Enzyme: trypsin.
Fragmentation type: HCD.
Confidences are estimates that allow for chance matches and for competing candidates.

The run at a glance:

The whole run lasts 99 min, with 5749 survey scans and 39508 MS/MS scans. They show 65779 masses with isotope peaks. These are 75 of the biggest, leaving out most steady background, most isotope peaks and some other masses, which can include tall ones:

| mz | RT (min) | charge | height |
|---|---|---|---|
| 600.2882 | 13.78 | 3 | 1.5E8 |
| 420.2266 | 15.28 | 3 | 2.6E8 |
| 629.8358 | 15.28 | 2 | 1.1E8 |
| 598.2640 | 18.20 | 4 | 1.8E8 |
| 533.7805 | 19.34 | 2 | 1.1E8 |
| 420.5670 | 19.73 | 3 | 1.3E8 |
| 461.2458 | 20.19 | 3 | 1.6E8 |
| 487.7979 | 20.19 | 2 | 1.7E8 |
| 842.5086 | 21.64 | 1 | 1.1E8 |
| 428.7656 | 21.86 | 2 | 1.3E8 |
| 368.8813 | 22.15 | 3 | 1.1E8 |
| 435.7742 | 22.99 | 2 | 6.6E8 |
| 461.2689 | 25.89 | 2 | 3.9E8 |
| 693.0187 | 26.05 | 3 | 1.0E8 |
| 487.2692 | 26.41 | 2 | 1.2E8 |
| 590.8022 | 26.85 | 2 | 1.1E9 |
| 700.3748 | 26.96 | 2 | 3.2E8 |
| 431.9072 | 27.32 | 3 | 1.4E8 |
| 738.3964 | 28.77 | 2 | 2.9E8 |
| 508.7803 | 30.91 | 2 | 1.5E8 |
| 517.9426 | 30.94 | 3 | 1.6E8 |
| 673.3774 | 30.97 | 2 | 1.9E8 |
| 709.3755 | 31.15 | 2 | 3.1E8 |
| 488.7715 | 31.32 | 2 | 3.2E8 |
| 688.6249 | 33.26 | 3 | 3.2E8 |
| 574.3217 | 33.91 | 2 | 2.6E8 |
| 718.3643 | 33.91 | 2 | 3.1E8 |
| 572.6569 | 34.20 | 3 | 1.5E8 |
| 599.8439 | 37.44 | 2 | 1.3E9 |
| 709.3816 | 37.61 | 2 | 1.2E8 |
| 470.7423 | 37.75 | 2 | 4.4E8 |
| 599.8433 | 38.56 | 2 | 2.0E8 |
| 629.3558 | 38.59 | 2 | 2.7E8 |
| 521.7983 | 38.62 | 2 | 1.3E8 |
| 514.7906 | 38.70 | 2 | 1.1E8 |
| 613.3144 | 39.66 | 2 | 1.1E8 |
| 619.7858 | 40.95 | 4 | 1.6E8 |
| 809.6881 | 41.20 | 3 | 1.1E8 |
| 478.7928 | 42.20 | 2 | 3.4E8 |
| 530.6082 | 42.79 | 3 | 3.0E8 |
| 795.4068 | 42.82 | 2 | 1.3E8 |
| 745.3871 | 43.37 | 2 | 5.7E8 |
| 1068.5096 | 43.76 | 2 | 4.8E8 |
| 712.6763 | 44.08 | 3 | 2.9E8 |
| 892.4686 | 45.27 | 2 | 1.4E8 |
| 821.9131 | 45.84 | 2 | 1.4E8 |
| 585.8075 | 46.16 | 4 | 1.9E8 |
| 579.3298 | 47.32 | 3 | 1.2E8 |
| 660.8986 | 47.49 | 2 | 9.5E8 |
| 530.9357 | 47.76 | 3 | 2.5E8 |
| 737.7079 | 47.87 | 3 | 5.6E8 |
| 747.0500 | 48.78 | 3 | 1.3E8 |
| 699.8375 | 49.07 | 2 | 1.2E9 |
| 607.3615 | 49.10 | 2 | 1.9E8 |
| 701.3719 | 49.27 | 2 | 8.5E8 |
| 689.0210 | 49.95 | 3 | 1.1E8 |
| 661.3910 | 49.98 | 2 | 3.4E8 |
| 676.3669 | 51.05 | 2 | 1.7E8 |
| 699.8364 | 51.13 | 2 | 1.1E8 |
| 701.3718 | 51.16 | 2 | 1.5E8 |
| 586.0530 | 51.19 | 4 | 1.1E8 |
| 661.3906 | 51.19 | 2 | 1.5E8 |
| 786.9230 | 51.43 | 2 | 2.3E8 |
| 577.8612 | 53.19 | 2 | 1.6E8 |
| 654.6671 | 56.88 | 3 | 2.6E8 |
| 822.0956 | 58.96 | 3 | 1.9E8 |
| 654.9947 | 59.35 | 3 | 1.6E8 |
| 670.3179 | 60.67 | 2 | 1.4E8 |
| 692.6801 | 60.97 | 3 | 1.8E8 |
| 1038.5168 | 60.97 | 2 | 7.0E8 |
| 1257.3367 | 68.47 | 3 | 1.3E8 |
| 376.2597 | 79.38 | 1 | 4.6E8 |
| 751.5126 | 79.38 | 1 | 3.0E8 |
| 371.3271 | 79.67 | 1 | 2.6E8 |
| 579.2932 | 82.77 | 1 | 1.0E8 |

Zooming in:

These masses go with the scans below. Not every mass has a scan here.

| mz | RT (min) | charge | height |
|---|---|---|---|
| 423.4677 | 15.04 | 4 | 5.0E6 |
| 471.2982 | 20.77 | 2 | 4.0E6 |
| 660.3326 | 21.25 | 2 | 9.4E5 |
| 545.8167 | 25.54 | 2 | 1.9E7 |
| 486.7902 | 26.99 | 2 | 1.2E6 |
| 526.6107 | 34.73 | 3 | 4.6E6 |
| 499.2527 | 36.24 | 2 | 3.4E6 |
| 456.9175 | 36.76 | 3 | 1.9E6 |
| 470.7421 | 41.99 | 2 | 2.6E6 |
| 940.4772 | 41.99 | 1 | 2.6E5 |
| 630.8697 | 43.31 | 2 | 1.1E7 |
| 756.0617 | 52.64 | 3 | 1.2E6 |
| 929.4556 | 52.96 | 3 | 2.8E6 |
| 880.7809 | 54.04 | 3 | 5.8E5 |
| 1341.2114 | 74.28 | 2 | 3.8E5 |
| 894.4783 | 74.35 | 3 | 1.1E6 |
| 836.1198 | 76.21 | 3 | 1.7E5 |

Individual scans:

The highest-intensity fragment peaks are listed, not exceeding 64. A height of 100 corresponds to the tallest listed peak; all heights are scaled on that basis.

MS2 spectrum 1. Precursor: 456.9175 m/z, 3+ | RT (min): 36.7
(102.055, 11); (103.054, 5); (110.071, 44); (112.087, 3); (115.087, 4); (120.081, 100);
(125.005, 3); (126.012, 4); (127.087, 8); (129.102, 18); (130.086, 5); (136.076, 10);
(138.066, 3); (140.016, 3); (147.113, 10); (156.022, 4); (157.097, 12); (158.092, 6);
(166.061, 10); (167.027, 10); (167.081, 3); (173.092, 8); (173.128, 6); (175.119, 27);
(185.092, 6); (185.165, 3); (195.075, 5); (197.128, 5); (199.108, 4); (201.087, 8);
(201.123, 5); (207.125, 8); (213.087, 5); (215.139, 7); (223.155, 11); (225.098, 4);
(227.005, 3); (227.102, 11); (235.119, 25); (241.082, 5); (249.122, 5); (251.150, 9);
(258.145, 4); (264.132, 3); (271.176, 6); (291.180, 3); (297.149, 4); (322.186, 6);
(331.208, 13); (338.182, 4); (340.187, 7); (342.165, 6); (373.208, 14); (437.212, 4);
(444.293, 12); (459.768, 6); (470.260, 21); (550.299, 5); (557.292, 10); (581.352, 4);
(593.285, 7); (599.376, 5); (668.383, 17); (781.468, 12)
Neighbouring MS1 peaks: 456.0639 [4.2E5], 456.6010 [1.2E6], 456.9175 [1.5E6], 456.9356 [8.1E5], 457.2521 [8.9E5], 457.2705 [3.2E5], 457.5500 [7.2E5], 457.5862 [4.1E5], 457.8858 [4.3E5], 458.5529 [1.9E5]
Top candidate: (pyro)-QELPHLSHLGVR
Certainty: secure, 99%
Peak assignments: E immonium at 102.055; H immonium at 110.071; R-NH3 immonium at 112.087; y1-NH3 at 158.092; y1 at 175.119; a2 at 213.087; b2 at 241.082; y5^2 at 291.180; y3 at 331.208; HLS internal at 338.182; ELP internal at 340.187; y4 at 444.293; y8^2 at 459.768; y5 at 581.352; y6 at 668.383; y7 at 781.468

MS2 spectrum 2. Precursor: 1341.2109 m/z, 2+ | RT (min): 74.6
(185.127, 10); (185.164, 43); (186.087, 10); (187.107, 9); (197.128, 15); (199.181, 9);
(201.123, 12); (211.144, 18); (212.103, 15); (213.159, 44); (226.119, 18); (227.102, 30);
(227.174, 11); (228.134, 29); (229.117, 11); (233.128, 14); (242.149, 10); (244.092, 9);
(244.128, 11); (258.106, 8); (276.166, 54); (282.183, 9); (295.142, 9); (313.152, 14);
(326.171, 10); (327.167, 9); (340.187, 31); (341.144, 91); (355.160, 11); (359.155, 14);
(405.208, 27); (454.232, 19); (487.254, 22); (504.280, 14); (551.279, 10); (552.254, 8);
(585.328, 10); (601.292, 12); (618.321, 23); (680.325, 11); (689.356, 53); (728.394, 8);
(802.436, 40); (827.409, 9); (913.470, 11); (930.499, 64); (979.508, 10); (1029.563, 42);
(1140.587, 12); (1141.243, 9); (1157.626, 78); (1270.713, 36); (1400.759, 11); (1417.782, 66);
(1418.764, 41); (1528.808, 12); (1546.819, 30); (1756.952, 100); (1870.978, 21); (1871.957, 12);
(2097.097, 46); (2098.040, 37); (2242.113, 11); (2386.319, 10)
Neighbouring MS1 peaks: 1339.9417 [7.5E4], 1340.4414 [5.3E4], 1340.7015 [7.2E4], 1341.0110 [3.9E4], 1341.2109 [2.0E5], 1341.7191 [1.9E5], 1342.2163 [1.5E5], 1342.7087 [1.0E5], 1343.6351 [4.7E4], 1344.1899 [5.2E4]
Top candidate: VILDGSPENPLEFIQVQIANVETR
Certainty: secure, 99%
Peak assignments: IA internal at 185.127; a2 at 185.164; AN internal at 186.087; IL-CO internal at 199.181; LD-CO internal at 201.123; PL internal at 211.144; NP internal at 212.103; b2 at 213.159; PE internal at 227.102; IL internal at 227.174; QV internal at 228.134; LD internal at 229.117; IQ internal at 242.149; EN internal at 244.092; y2 at 276.166; PLE internal at 340.187; PEN internal at 341.144; y3 at 405.208; ENPL internal at 454.232; y4-NH3 at 487.254; y4 at 504.280; PENPL internal at 551.279; b6 at 585.328; y5-NH3 at 601.292; y5 at 618.321; PENPLE internal at 680.325; y6 at 689.356; PLEFIQ internal at 728.394; y7 at 802.436; y8-NH3 at 913.470; y8 at 930.499; y9 at 1029.563; y10-NH3 at 1140.587; y10 at 1157.626; y11 at 1270.713; y12-NH3 at 1400.759; y12 at 1417.782; y13-H2O at 1528.808; y13 at 1546.819; y15 at 1756.952; y16 at 1870.978; y18 at 2097.097

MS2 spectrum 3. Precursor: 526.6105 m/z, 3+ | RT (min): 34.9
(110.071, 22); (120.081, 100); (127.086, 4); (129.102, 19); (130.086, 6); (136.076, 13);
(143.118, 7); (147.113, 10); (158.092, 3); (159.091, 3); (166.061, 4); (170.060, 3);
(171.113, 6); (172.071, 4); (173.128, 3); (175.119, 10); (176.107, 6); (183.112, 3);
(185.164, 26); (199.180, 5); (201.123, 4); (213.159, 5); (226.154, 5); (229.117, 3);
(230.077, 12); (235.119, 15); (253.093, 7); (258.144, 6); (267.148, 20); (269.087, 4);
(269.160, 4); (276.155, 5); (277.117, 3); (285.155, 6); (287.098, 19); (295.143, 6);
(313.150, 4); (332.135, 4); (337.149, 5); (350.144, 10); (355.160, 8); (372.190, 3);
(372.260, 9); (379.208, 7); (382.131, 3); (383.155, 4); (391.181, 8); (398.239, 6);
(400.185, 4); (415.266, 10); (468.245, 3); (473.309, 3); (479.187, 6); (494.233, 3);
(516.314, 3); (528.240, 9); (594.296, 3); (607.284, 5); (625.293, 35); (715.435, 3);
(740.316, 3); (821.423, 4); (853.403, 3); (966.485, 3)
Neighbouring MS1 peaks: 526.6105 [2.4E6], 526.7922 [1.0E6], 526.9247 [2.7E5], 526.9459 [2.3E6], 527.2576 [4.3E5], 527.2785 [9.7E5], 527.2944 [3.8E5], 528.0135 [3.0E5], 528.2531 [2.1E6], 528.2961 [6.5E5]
Top candidate: VLDNGLLIDPHDEK
Certainty: secure, 99%
Peak assignments: H immonium at 110.071; y1-H2O at 129.102; y1-NH3 at 130.086; y1 at 147.113; a2 at 185.164; b2 at 213.159; y2-H2O at 258.144; y2 at 276.155; NGL internal at 285.155; DNG internal at 287.098; y5^2 at 313.150; DPH internal at 350.144; y3 at 391.181; NGLL internal at 398.239; LDNG internal at 400.185; PHDE internal at 479.187; y4 at 528.240; y5-H2O at 607.284; y5 at 625.293; y6 at 740.316; y7 at 853.403; y8 at 966.485

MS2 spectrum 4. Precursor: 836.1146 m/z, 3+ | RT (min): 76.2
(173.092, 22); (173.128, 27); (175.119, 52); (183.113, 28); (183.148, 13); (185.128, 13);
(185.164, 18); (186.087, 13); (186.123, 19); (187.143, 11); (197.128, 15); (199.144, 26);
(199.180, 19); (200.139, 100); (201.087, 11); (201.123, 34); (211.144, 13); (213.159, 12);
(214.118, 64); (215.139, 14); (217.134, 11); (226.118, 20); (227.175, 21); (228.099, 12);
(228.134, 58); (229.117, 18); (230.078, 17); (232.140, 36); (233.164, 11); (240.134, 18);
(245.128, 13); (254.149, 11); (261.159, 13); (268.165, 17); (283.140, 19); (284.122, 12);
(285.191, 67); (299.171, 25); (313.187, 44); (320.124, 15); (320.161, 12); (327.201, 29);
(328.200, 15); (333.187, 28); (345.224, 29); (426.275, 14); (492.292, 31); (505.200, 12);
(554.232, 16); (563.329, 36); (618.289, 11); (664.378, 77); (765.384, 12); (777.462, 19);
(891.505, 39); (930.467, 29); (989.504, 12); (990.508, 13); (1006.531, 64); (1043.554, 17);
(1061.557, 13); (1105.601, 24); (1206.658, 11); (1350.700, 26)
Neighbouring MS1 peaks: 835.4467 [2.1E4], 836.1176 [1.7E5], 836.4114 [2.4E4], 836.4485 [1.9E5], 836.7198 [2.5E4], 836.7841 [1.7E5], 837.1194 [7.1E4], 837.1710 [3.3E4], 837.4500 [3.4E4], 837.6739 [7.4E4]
Top candidate: VGGVIGQGFDIIGSTVDNLTAFLGR
Certainty: uncertain, 50%
Could also be: VGGVIGQGFDILGSTVDNLTAFLGR (uncertain, 50%)
Mass alone cannot separate the I and L versions.
Peak assignments, taking the likeliest candidate: TA internal at 173.092; TV-CO internal at 173.128; y1 at 175.119; TV-H2O internal at 183.113; VI-CO internal at 185.164; GQ internal at 186.087; a3 at 186.123; LT-CO internal at 187.143; LT-H2O internal at 197.128; II-CO internal at 199.180; NL-CO internal at 200.139; TV internal at 201.123; VI internal at 213.159; b3 at 214.118; LT internal at 215.139; II internal at 227.175; NL internal at 228.134; DI internal at 229.117; DN internal at 230.078; y2 at 232.140; FL-CO internal at 233.164; FL internal at 261.159; a4 at 285.191; IGQ internal at 299.171; b4 at 313.187; GFD internal at 320.124; TAF internal at 320.161; GGVI internal at 327.201; y3-NH3 at 328.200; y3 at 345.224; b5 at 426.275; y4 at 492.292; y5 at 563.329; y6 at 664.378; y7 at 777.462; y8 at 891.505; b10 at 930.467; y9-NH3 at 989.504; y9-NH3 M+1 at 990.508; y9 at 1006.531; b11 at 1043.554; y10 at 1105.601; y13 at 1350.700

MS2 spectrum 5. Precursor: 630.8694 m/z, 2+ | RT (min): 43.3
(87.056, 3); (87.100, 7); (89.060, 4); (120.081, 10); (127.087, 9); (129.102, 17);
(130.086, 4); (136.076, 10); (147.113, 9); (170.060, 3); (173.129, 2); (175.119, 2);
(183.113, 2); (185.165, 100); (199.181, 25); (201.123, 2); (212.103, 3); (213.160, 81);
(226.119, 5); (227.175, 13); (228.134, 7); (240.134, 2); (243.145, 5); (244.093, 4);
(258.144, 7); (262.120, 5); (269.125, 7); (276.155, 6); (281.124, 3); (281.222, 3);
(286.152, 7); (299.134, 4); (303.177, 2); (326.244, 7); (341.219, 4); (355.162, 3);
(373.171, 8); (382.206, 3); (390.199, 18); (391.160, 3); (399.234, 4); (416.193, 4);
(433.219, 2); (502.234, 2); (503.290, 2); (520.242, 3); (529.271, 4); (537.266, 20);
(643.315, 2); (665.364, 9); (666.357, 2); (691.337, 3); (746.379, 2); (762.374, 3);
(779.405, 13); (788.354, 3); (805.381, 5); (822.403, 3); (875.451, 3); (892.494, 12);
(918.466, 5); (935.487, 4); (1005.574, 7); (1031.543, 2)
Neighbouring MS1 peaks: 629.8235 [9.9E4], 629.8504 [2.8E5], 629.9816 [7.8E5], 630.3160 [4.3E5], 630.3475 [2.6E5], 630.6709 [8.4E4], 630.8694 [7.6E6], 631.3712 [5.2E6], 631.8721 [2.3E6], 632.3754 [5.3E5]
Top candidate: (carb)-VLILNKFNEK
Certainty: uncertain, 55%
Could also be: VLILNK(carb)FNEK (outside chance, 25%); anything else (outside chance, 20%)
The fragments leave the site open.
Peak assignments, taking the likeliest candidate: N immonium at 87.056; F immonium at 120.081; y1-H2O at 129.102; y1-NH3 at 130.086; y1 at 147.113; y2-H2O at 258.144; y2 at 276.155; ILN internal at 341.219; y3-NH3 at 373.171; y3 at 390.199; FNE internal at 391.160; y8^2 at 503.290; y4-NH3 at 520.242; y4 at 537.266; y5 at 665.364; y6-NH3 at 762.374; y6 at 779.405; y7 at 892.494; y8 at 1005.574

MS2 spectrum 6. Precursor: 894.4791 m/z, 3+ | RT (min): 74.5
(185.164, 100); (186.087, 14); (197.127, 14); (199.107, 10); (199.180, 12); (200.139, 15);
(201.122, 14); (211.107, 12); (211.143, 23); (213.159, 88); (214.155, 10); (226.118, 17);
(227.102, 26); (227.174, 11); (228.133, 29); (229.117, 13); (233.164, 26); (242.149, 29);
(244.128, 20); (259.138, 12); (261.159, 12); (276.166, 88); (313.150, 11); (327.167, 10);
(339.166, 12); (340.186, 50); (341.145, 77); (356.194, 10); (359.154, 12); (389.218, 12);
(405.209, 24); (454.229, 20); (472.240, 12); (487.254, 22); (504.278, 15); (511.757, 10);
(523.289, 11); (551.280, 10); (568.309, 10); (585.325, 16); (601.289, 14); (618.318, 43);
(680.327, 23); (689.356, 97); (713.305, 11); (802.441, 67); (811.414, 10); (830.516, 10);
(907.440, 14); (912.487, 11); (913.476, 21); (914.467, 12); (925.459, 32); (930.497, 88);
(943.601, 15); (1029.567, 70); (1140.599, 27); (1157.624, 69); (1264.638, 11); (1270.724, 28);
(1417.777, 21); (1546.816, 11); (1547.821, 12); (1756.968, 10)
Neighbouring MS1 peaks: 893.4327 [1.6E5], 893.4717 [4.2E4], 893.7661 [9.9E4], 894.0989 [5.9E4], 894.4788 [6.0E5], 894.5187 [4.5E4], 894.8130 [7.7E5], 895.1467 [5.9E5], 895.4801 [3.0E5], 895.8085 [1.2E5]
The same neutral mass as scan 2, at another charge and at about the same time. Recurring here: that scan's y6, y7, y8, y9, y10, y12, y13 and y15.
Top candidate: VILDGSPENPLEFIQVQIANVETR
Certainty: secure, 99%
Peak assignments: a2 at 185.164; AN internal at 186.087; PE-CO internal at 199.107; IL-CO internal at 199.180; QV-CO internal at 200.139; LD-CO internal at 201.122; PL internal at 211.143; b2 at 213.159; IQ-CO internal at 214.155; PE internal at 227.102; IL internal at 227.174; QV internal at 228.133; LD internal at 229.117; FI-CO internal at 233.164; IQ internal at 242.149; y4-NH3^2 at 244.128; y2-NH3 at 259.138; FI internal at 261.159; y2 at 276.166; PLE internal at 340.186; PEN internal at 341.145; QVQ internal at 356.194; FIQ internal at 389.218; y3 at 405.209; ENPL internal at 454.229; y4-NH3 at 487.254; y4 at 504.278; PENPL internal at 551.280; b6 at 585.325; y5-NH3 at 601.289; y5 at 618.318; PENPLE internal at 680.327; y6 at 689.356; y7 at 802.441; b8 at 811.414; y8-H2O at 912.487; y8-NH3 at 913.476; b9 at 925.459; y8 at 930.497; y9 at 1029.567; y10-NH3 at 1140.599; y10 at 1157.624; b12 at 1264.638; y12 at 1417.777; y13 at 1546.816; y13 M+1 at 1547.821; y15 at 1756.968

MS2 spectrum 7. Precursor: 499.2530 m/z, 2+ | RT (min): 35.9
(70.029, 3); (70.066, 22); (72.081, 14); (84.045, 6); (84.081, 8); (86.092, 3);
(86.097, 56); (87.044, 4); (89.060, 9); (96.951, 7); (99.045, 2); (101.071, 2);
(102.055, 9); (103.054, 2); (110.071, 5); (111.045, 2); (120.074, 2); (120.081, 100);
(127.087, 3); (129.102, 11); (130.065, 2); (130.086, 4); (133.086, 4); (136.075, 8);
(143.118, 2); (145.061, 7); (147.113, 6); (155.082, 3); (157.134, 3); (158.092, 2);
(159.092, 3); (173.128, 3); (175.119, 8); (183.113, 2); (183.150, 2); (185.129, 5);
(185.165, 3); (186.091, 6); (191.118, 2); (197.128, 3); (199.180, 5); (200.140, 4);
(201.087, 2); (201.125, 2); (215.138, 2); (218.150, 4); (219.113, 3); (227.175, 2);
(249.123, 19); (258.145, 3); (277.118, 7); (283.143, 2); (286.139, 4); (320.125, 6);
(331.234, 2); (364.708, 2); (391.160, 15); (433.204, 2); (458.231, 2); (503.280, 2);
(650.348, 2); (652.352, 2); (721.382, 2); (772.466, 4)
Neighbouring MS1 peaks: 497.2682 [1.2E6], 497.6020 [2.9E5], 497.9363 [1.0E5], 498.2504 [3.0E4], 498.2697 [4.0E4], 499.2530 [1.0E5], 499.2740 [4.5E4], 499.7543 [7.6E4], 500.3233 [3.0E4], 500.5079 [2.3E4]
Top candidate: FEAFD(cam)LAK
Certainty: favoured, 75%
Could also be: anything else (outside chance, 25%)
Peak assignments: E-H2O immonium at 84.045; K-NH3 immonium at 84.081; L/I immonium at 86.097; E immonium at 102.055; F immonium at 120.081; y1-H2O at 129.102; y1-NH3 at 130.086; y1 at 147.113; LA-CO internal at 157.134; LA internal at 185.129; AF-CO internal at 191.118; y2-H2O at 200.140; EA internal at 201.087; y2-NH3 at 201.125; y2 at 218.150; AF internal at 219.113; a2 at 249.123; D(cam)L-CO internal at 258.145; b2 at 277.118; D(cam)L internal at 286.139; FD(cam) internal at 320.125; y3 at 331.234; AFD(cam) internal at 391.160; FD(cam)L internal at 433.204; y4 at 503.280; y5 at 650.348; y6 at 721.382

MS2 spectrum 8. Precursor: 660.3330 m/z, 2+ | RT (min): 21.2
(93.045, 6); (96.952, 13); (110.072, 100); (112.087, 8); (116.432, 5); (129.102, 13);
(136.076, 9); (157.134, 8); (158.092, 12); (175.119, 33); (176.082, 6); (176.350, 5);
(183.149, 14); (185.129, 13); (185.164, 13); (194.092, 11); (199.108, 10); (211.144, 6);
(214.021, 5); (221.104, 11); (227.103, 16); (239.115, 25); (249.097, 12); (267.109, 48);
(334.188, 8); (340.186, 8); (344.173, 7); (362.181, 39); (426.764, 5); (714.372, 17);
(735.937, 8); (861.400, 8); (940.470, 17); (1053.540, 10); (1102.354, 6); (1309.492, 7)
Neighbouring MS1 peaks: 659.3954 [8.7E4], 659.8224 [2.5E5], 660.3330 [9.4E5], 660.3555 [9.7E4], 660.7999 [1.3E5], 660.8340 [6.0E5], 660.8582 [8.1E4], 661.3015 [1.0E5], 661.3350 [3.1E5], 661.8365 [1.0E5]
Top candidate: HELPEPIEAER
Certainty: probable, 85%
Could also be: anything else (outside chance, 15%)
Peak assignments: H immonium at 110.072; R-NH3 immonium at 112.087; y1-NH3 at 158.092; y1 at 175.119; LP-CO internal at 183.149; PE-CO internal at 199.108; LP internal at 211.144; PE internal at 227.103; a2 at 239.115; b2-H2O at 249.097; b2 at 267.109; ELP internal at 340.186; b3-H2O at 362.181; y6 at 714.372; y8 at 940.470; y9 at 1053.540

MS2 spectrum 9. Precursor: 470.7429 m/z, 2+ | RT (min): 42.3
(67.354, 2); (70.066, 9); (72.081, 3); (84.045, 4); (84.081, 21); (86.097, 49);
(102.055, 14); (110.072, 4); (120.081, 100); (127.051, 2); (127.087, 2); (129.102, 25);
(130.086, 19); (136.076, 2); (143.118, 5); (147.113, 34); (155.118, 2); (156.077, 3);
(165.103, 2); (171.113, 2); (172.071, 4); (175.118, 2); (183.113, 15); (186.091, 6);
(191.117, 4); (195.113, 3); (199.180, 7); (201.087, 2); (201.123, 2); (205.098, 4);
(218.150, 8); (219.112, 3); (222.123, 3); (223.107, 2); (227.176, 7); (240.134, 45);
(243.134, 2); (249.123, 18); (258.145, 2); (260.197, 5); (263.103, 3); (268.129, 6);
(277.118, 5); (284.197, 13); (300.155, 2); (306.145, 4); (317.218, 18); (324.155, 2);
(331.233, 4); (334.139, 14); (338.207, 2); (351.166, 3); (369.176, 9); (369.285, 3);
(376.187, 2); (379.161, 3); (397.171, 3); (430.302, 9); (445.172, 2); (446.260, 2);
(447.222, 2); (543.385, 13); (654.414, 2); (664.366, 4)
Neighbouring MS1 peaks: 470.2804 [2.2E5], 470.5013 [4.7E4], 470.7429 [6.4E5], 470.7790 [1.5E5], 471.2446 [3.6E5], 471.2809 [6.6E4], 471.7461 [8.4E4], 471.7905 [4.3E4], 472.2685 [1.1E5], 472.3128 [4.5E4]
Top candidate: FEAFDLAK
Certainty: secure, 98%
Peak assignments: E-H2O immonium at 84.045; K-NH3 immonium at 84.081; L/I immonium at 86.097; E immonium at 102.055; F immonium at 120.081; y1-H2O at 129.102; y1-NH3 at 130.086; y1 at 147.113; AF-CO internal at 191.117; EA internal at 201.087; y2-NH3 at 201.123; y2 at 218.150; AF internal at 219.112; a2 at 249.123; FD internal at 263.103; b2 at 277.118; DLA internal at 300.155; y3 at 331.233; AFD internal at 334.139; FDL internal at 376.187; y4 at 446.260; AFDL internal at 447.222; y6 at 664.366

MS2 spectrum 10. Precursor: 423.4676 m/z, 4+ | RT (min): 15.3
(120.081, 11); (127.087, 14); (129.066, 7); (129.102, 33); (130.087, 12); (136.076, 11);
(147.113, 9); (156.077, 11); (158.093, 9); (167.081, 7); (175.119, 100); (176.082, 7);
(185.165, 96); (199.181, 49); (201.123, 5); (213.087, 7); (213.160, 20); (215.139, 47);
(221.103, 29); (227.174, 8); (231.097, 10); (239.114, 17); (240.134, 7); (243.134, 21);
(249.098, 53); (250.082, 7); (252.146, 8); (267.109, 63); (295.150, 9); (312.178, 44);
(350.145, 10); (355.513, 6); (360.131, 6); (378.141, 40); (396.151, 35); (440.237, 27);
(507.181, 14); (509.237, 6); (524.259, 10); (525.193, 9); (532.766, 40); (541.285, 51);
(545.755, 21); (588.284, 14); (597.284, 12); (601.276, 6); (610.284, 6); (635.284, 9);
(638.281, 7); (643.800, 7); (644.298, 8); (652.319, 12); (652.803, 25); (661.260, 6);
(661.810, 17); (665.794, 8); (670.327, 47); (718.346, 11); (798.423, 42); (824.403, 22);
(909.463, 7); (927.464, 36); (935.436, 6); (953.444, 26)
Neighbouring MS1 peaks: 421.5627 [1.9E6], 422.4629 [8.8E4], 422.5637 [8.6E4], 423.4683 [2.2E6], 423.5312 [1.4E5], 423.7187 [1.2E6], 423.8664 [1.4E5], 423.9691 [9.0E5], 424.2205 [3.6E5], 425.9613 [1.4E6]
Top candidate: unassigned

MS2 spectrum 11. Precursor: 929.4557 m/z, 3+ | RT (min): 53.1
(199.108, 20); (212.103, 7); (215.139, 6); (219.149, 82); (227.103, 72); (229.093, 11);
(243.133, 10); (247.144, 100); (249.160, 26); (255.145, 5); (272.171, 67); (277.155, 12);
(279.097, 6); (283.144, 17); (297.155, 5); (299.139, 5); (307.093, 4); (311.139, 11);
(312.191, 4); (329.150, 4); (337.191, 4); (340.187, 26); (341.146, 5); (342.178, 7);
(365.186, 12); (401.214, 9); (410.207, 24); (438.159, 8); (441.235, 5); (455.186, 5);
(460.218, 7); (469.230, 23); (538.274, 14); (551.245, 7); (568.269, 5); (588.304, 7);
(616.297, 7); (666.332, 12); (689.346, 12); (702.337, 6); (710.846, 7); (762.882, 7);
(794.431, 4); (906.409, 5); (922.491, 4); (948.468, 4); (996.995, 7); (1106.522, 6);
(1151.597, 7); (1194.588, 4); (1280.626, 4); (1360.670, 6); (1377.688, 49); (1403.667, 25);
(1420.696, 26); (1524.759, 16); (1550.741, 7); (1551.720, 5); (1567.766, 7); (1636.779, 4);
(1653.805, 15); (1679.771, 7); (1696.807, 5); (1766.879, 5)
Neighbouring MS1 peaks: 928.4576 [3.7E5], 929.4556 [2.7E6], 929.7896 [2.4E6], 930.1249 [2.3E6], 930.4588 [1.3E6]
Top candidate: none found

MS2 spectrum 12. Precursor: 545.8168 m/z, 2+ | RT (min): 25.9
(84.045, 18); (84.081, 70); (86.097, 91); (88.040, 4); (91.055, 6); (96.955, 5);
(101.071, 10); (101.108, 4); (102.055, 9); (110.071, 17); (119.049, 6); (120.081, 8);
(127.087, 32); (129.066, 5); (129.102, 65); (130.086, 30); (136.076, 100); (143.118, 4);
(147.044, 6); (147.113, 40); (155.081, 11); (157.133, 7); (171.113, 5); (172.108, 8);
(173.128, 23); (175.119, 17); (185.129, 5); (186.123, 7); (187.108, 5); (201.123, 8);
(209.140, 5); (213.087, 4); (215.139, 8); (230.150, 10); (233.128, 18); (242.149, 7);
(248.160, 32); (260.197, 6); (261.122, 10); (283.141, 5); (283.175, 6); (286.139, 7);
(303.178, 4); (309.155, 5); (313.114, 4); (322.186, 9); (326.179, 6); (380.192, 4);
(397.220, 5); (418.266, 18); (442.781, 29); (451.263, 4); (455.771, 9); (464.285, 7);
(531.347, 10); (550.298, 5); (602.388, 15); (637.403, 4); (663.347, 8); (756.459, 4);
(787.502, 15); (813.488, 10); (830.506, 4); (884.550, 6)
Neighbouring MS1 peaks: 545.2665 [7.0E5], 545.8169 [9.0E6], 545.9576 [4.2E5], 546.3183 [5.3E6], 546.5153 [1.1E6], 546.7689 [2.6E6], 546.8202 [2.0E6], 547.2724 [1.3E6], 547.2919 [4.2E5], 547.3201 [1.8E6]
Top candidate: (carb)-YPGKAIGITK
Certainty: favoured, 75%
Could also be: YPGK(carb)AIGITK (outside chance, 15%)
The fragments leave the site open.
Peak assignments, taking the likeliest candidate: K-NH3 immonium at 84.081; L/I immonium at 86.097; K immonium at 101.108; PG-CO internal at 127.087; y1-H2O at 129.102; y1-NH3 at 130.086; Y immonium at 136.076; IG-CO internal at 143.118; y1 at 147.113; PG internal at 155.081; AI-CO internal at 157.133; IG internal at 171.113; AI internal at 185.129; GK internal at 186.123; IT internal at 215.139; y2-H2O at 230.150; AIG internal at 242.149; y2 at 248.160; PGK internal at 283.175; y4 at 418.266; y9^2 at 442.781; y5 at 531.347; y6 at 602.388; y8 at 787.502; y9 at 884.550

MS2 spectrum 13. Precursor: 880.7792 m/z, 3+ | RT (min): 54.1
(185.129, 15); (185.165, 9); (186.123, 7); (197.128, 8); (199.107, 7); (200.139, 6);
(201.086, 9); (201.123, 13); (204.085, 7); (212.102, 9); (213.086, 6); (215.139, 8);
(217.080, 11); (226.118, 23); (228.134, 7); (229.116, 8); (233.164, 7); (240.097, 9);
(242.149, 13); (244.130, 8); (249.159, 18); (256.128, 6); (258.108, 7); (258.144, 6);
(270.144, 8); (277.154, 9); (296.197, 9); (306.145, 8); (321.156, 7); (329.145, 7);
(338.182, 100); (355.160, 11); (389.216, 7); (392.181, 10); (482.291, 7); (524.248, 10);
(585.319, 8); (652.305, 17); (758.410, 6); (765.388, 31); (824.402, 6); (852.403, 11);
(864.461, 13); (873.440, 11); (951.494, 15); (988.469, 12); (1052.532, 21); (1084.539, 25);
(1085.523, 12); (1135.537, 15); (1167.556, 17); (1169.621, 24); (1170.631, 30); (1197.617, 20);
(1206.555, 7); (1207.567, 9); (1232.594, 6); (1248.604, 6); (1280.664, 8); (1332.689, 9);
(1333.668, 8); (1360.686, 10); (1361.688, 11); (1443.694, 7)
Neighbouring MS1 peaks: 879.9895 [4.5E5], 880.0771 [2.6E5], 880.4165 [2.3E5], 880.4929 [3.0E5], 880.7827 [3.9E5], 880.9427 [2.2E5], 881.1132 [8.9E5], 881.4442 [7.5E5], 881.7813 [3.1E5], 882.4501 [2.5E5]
Top candidate: VGSISDRPTGGGIYLDTSVLQADYR
Certainty: secure, 99%
Peak assignments: PT internal at 199.107; SI internal at 201.123; DT internal at 217.080; b3-H2O at 226.118; GGI internal at 228.134; LD internal at 229.116; LQ internal at 242.149; b3 at 244.130; IY-CO internal at 249.159; PTG internal at 256.128; GSI internal at 258.144; IY internal at 277.154; y2-NH3 at 321.156; y2 at 338.182; YLD internal at 392.181; y4 at 524.248; y5 at 652.305; y6 at 765.388; y7 at 864.461; y8 at 951.494; y9 at 1052.532; b12 at 1084.539; y10 at 1167.556; a13 at 1169.621; a13 M+1 at 1170.631; b13 at 1197.617; y11 at 1280.664; a14 at 1332.689; b14 at 1360.686; b14 M+1 at 1361.688; y12 at 1443.694

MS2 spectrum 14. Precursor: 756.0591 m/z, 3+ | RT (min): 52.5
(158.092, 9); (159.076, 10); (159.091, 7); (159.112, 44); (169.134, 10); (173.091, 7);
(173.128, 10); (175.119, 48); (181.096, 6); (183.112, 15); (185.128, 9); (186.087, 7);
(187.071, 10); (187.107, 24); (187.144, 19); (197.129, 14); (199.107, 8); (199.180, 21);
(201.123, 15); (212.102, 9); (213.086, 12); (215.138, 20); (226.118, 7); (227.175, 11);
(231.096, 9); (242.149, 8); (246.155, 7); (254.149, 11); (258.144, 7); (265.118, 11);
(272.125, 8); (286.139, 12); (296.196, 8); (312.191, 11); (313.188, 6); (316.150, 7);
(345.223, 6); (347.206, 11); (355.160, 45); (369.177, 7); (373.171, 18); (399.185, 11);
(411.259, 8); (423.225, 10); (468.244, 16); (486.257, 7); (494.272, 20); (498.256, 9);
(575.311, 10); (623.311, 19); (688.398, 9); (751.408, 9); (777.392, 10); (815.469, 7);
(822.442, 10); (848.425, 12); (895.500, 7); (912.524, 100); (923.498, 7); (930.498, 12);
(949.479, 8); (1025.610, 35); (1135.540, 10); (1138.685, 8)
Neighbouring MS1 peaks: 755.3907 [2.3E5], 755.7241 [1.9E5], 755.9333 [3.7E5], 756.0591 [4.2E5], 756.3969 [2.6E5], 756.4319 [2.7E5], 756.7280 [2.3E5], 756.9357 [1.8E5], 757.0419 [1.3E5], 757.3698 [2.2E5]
Top candidate: not identified

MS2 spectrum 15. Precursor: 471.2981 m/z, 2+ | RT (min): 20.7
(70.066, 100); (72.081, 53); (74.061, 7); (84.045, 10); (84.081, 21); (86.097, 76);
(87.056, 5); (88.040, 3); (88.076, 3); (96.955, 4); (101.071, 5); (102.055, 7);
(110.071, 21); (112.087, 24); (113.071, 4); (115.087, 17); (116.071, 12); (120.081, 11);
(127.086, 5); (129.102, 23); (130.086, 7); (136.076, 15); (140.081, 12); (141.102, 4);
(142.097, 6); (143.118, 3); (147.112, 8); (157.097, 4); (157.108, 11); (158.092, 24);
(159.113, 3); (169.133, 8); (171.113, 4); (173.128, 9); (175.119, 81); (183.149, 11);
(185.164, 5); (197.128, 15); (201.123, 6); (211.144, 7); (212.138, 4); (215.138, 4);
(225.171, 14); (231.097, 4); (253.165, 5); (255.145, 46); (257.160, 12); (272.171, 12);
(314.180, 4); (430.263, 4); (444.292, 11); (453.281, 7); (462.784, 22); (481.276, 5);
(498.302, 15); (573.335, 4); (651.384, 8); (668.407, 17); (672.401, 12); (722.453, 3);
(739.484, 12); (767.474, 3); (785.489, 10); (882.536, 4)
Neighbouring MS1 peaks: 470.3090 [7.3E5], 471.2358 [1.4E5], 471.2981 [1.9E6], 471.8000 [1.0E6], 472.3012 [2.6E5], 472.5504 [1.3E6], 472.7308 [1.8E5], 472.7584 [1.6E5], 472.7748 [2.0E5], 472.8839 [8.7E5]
Top candidate: RLVEIGVR
Certainty: secure, 99%
Peak assignments: V immonium at 72.081; E-H2O immonium at 84.045; L/I immonium at 86.097; E immonium at 102.055; R-NH3 immonium at 112.087; GV-CO internal at 129.102; IG-CO internal at 143.118; GV internal at 157.097; y1-H2O at 157.108; y1-NH3 at 158.092; IG internal at 171.113; y1 at 175.119; b2-NH3 at 253.165; y2-NH3 at 257.160; y3-NH3 at 314.180; y4 at 444.292; parent-NH3^2 at 462.784; b4-NH3 at 481.276; b4 at 498.302; y5 at 573.335; b6-NH3 at 651.384; b6 at 668.407; y6 at 672.401; a7 at 739.484; b7 at 767.474; y7 at 785.489

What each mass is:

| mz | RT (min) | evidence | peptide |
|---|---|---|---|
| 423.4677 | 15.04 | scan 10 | unknown |
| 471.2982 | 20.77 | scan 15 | RLVEIGVR |
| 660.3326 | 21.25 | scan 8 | HELPEPIEAER |
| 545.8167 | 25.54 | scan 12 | (carb)-YPGKAIGITK (site uncertain) |
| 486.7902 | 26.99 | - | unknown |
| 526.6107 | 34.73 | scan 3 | VLDNGLLIDPHDEK |
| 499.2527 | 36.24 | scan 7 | FEAFD(cam)LAK (uncertain) |
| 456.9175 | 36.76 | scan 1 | (pyro)-QELPHLSHLGVR |
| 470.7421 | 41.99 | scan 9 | FEAFDLAK |
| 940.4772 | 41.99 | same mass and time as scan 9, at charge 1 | FEAFDLAK |
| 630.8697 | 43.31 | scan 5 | (carb)-VLILNKFNEK (uncertain) |
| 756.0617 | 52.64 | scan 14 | unknown |
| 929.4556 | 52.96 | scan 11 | unknown |
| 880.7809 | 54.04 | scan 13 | VGSISDRPTGGGIYLDTSVLQADYR |
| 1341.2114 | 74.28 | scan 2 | VILDGSPENPLEFIQVQIANVETR |
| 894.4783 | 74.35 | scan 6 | VILDGSPENPLEFIQVQIANVETR |
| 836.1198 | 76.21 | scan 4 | VGGVIGQGFDIIGSTVDNLTAFLGR (I or L uncertain) |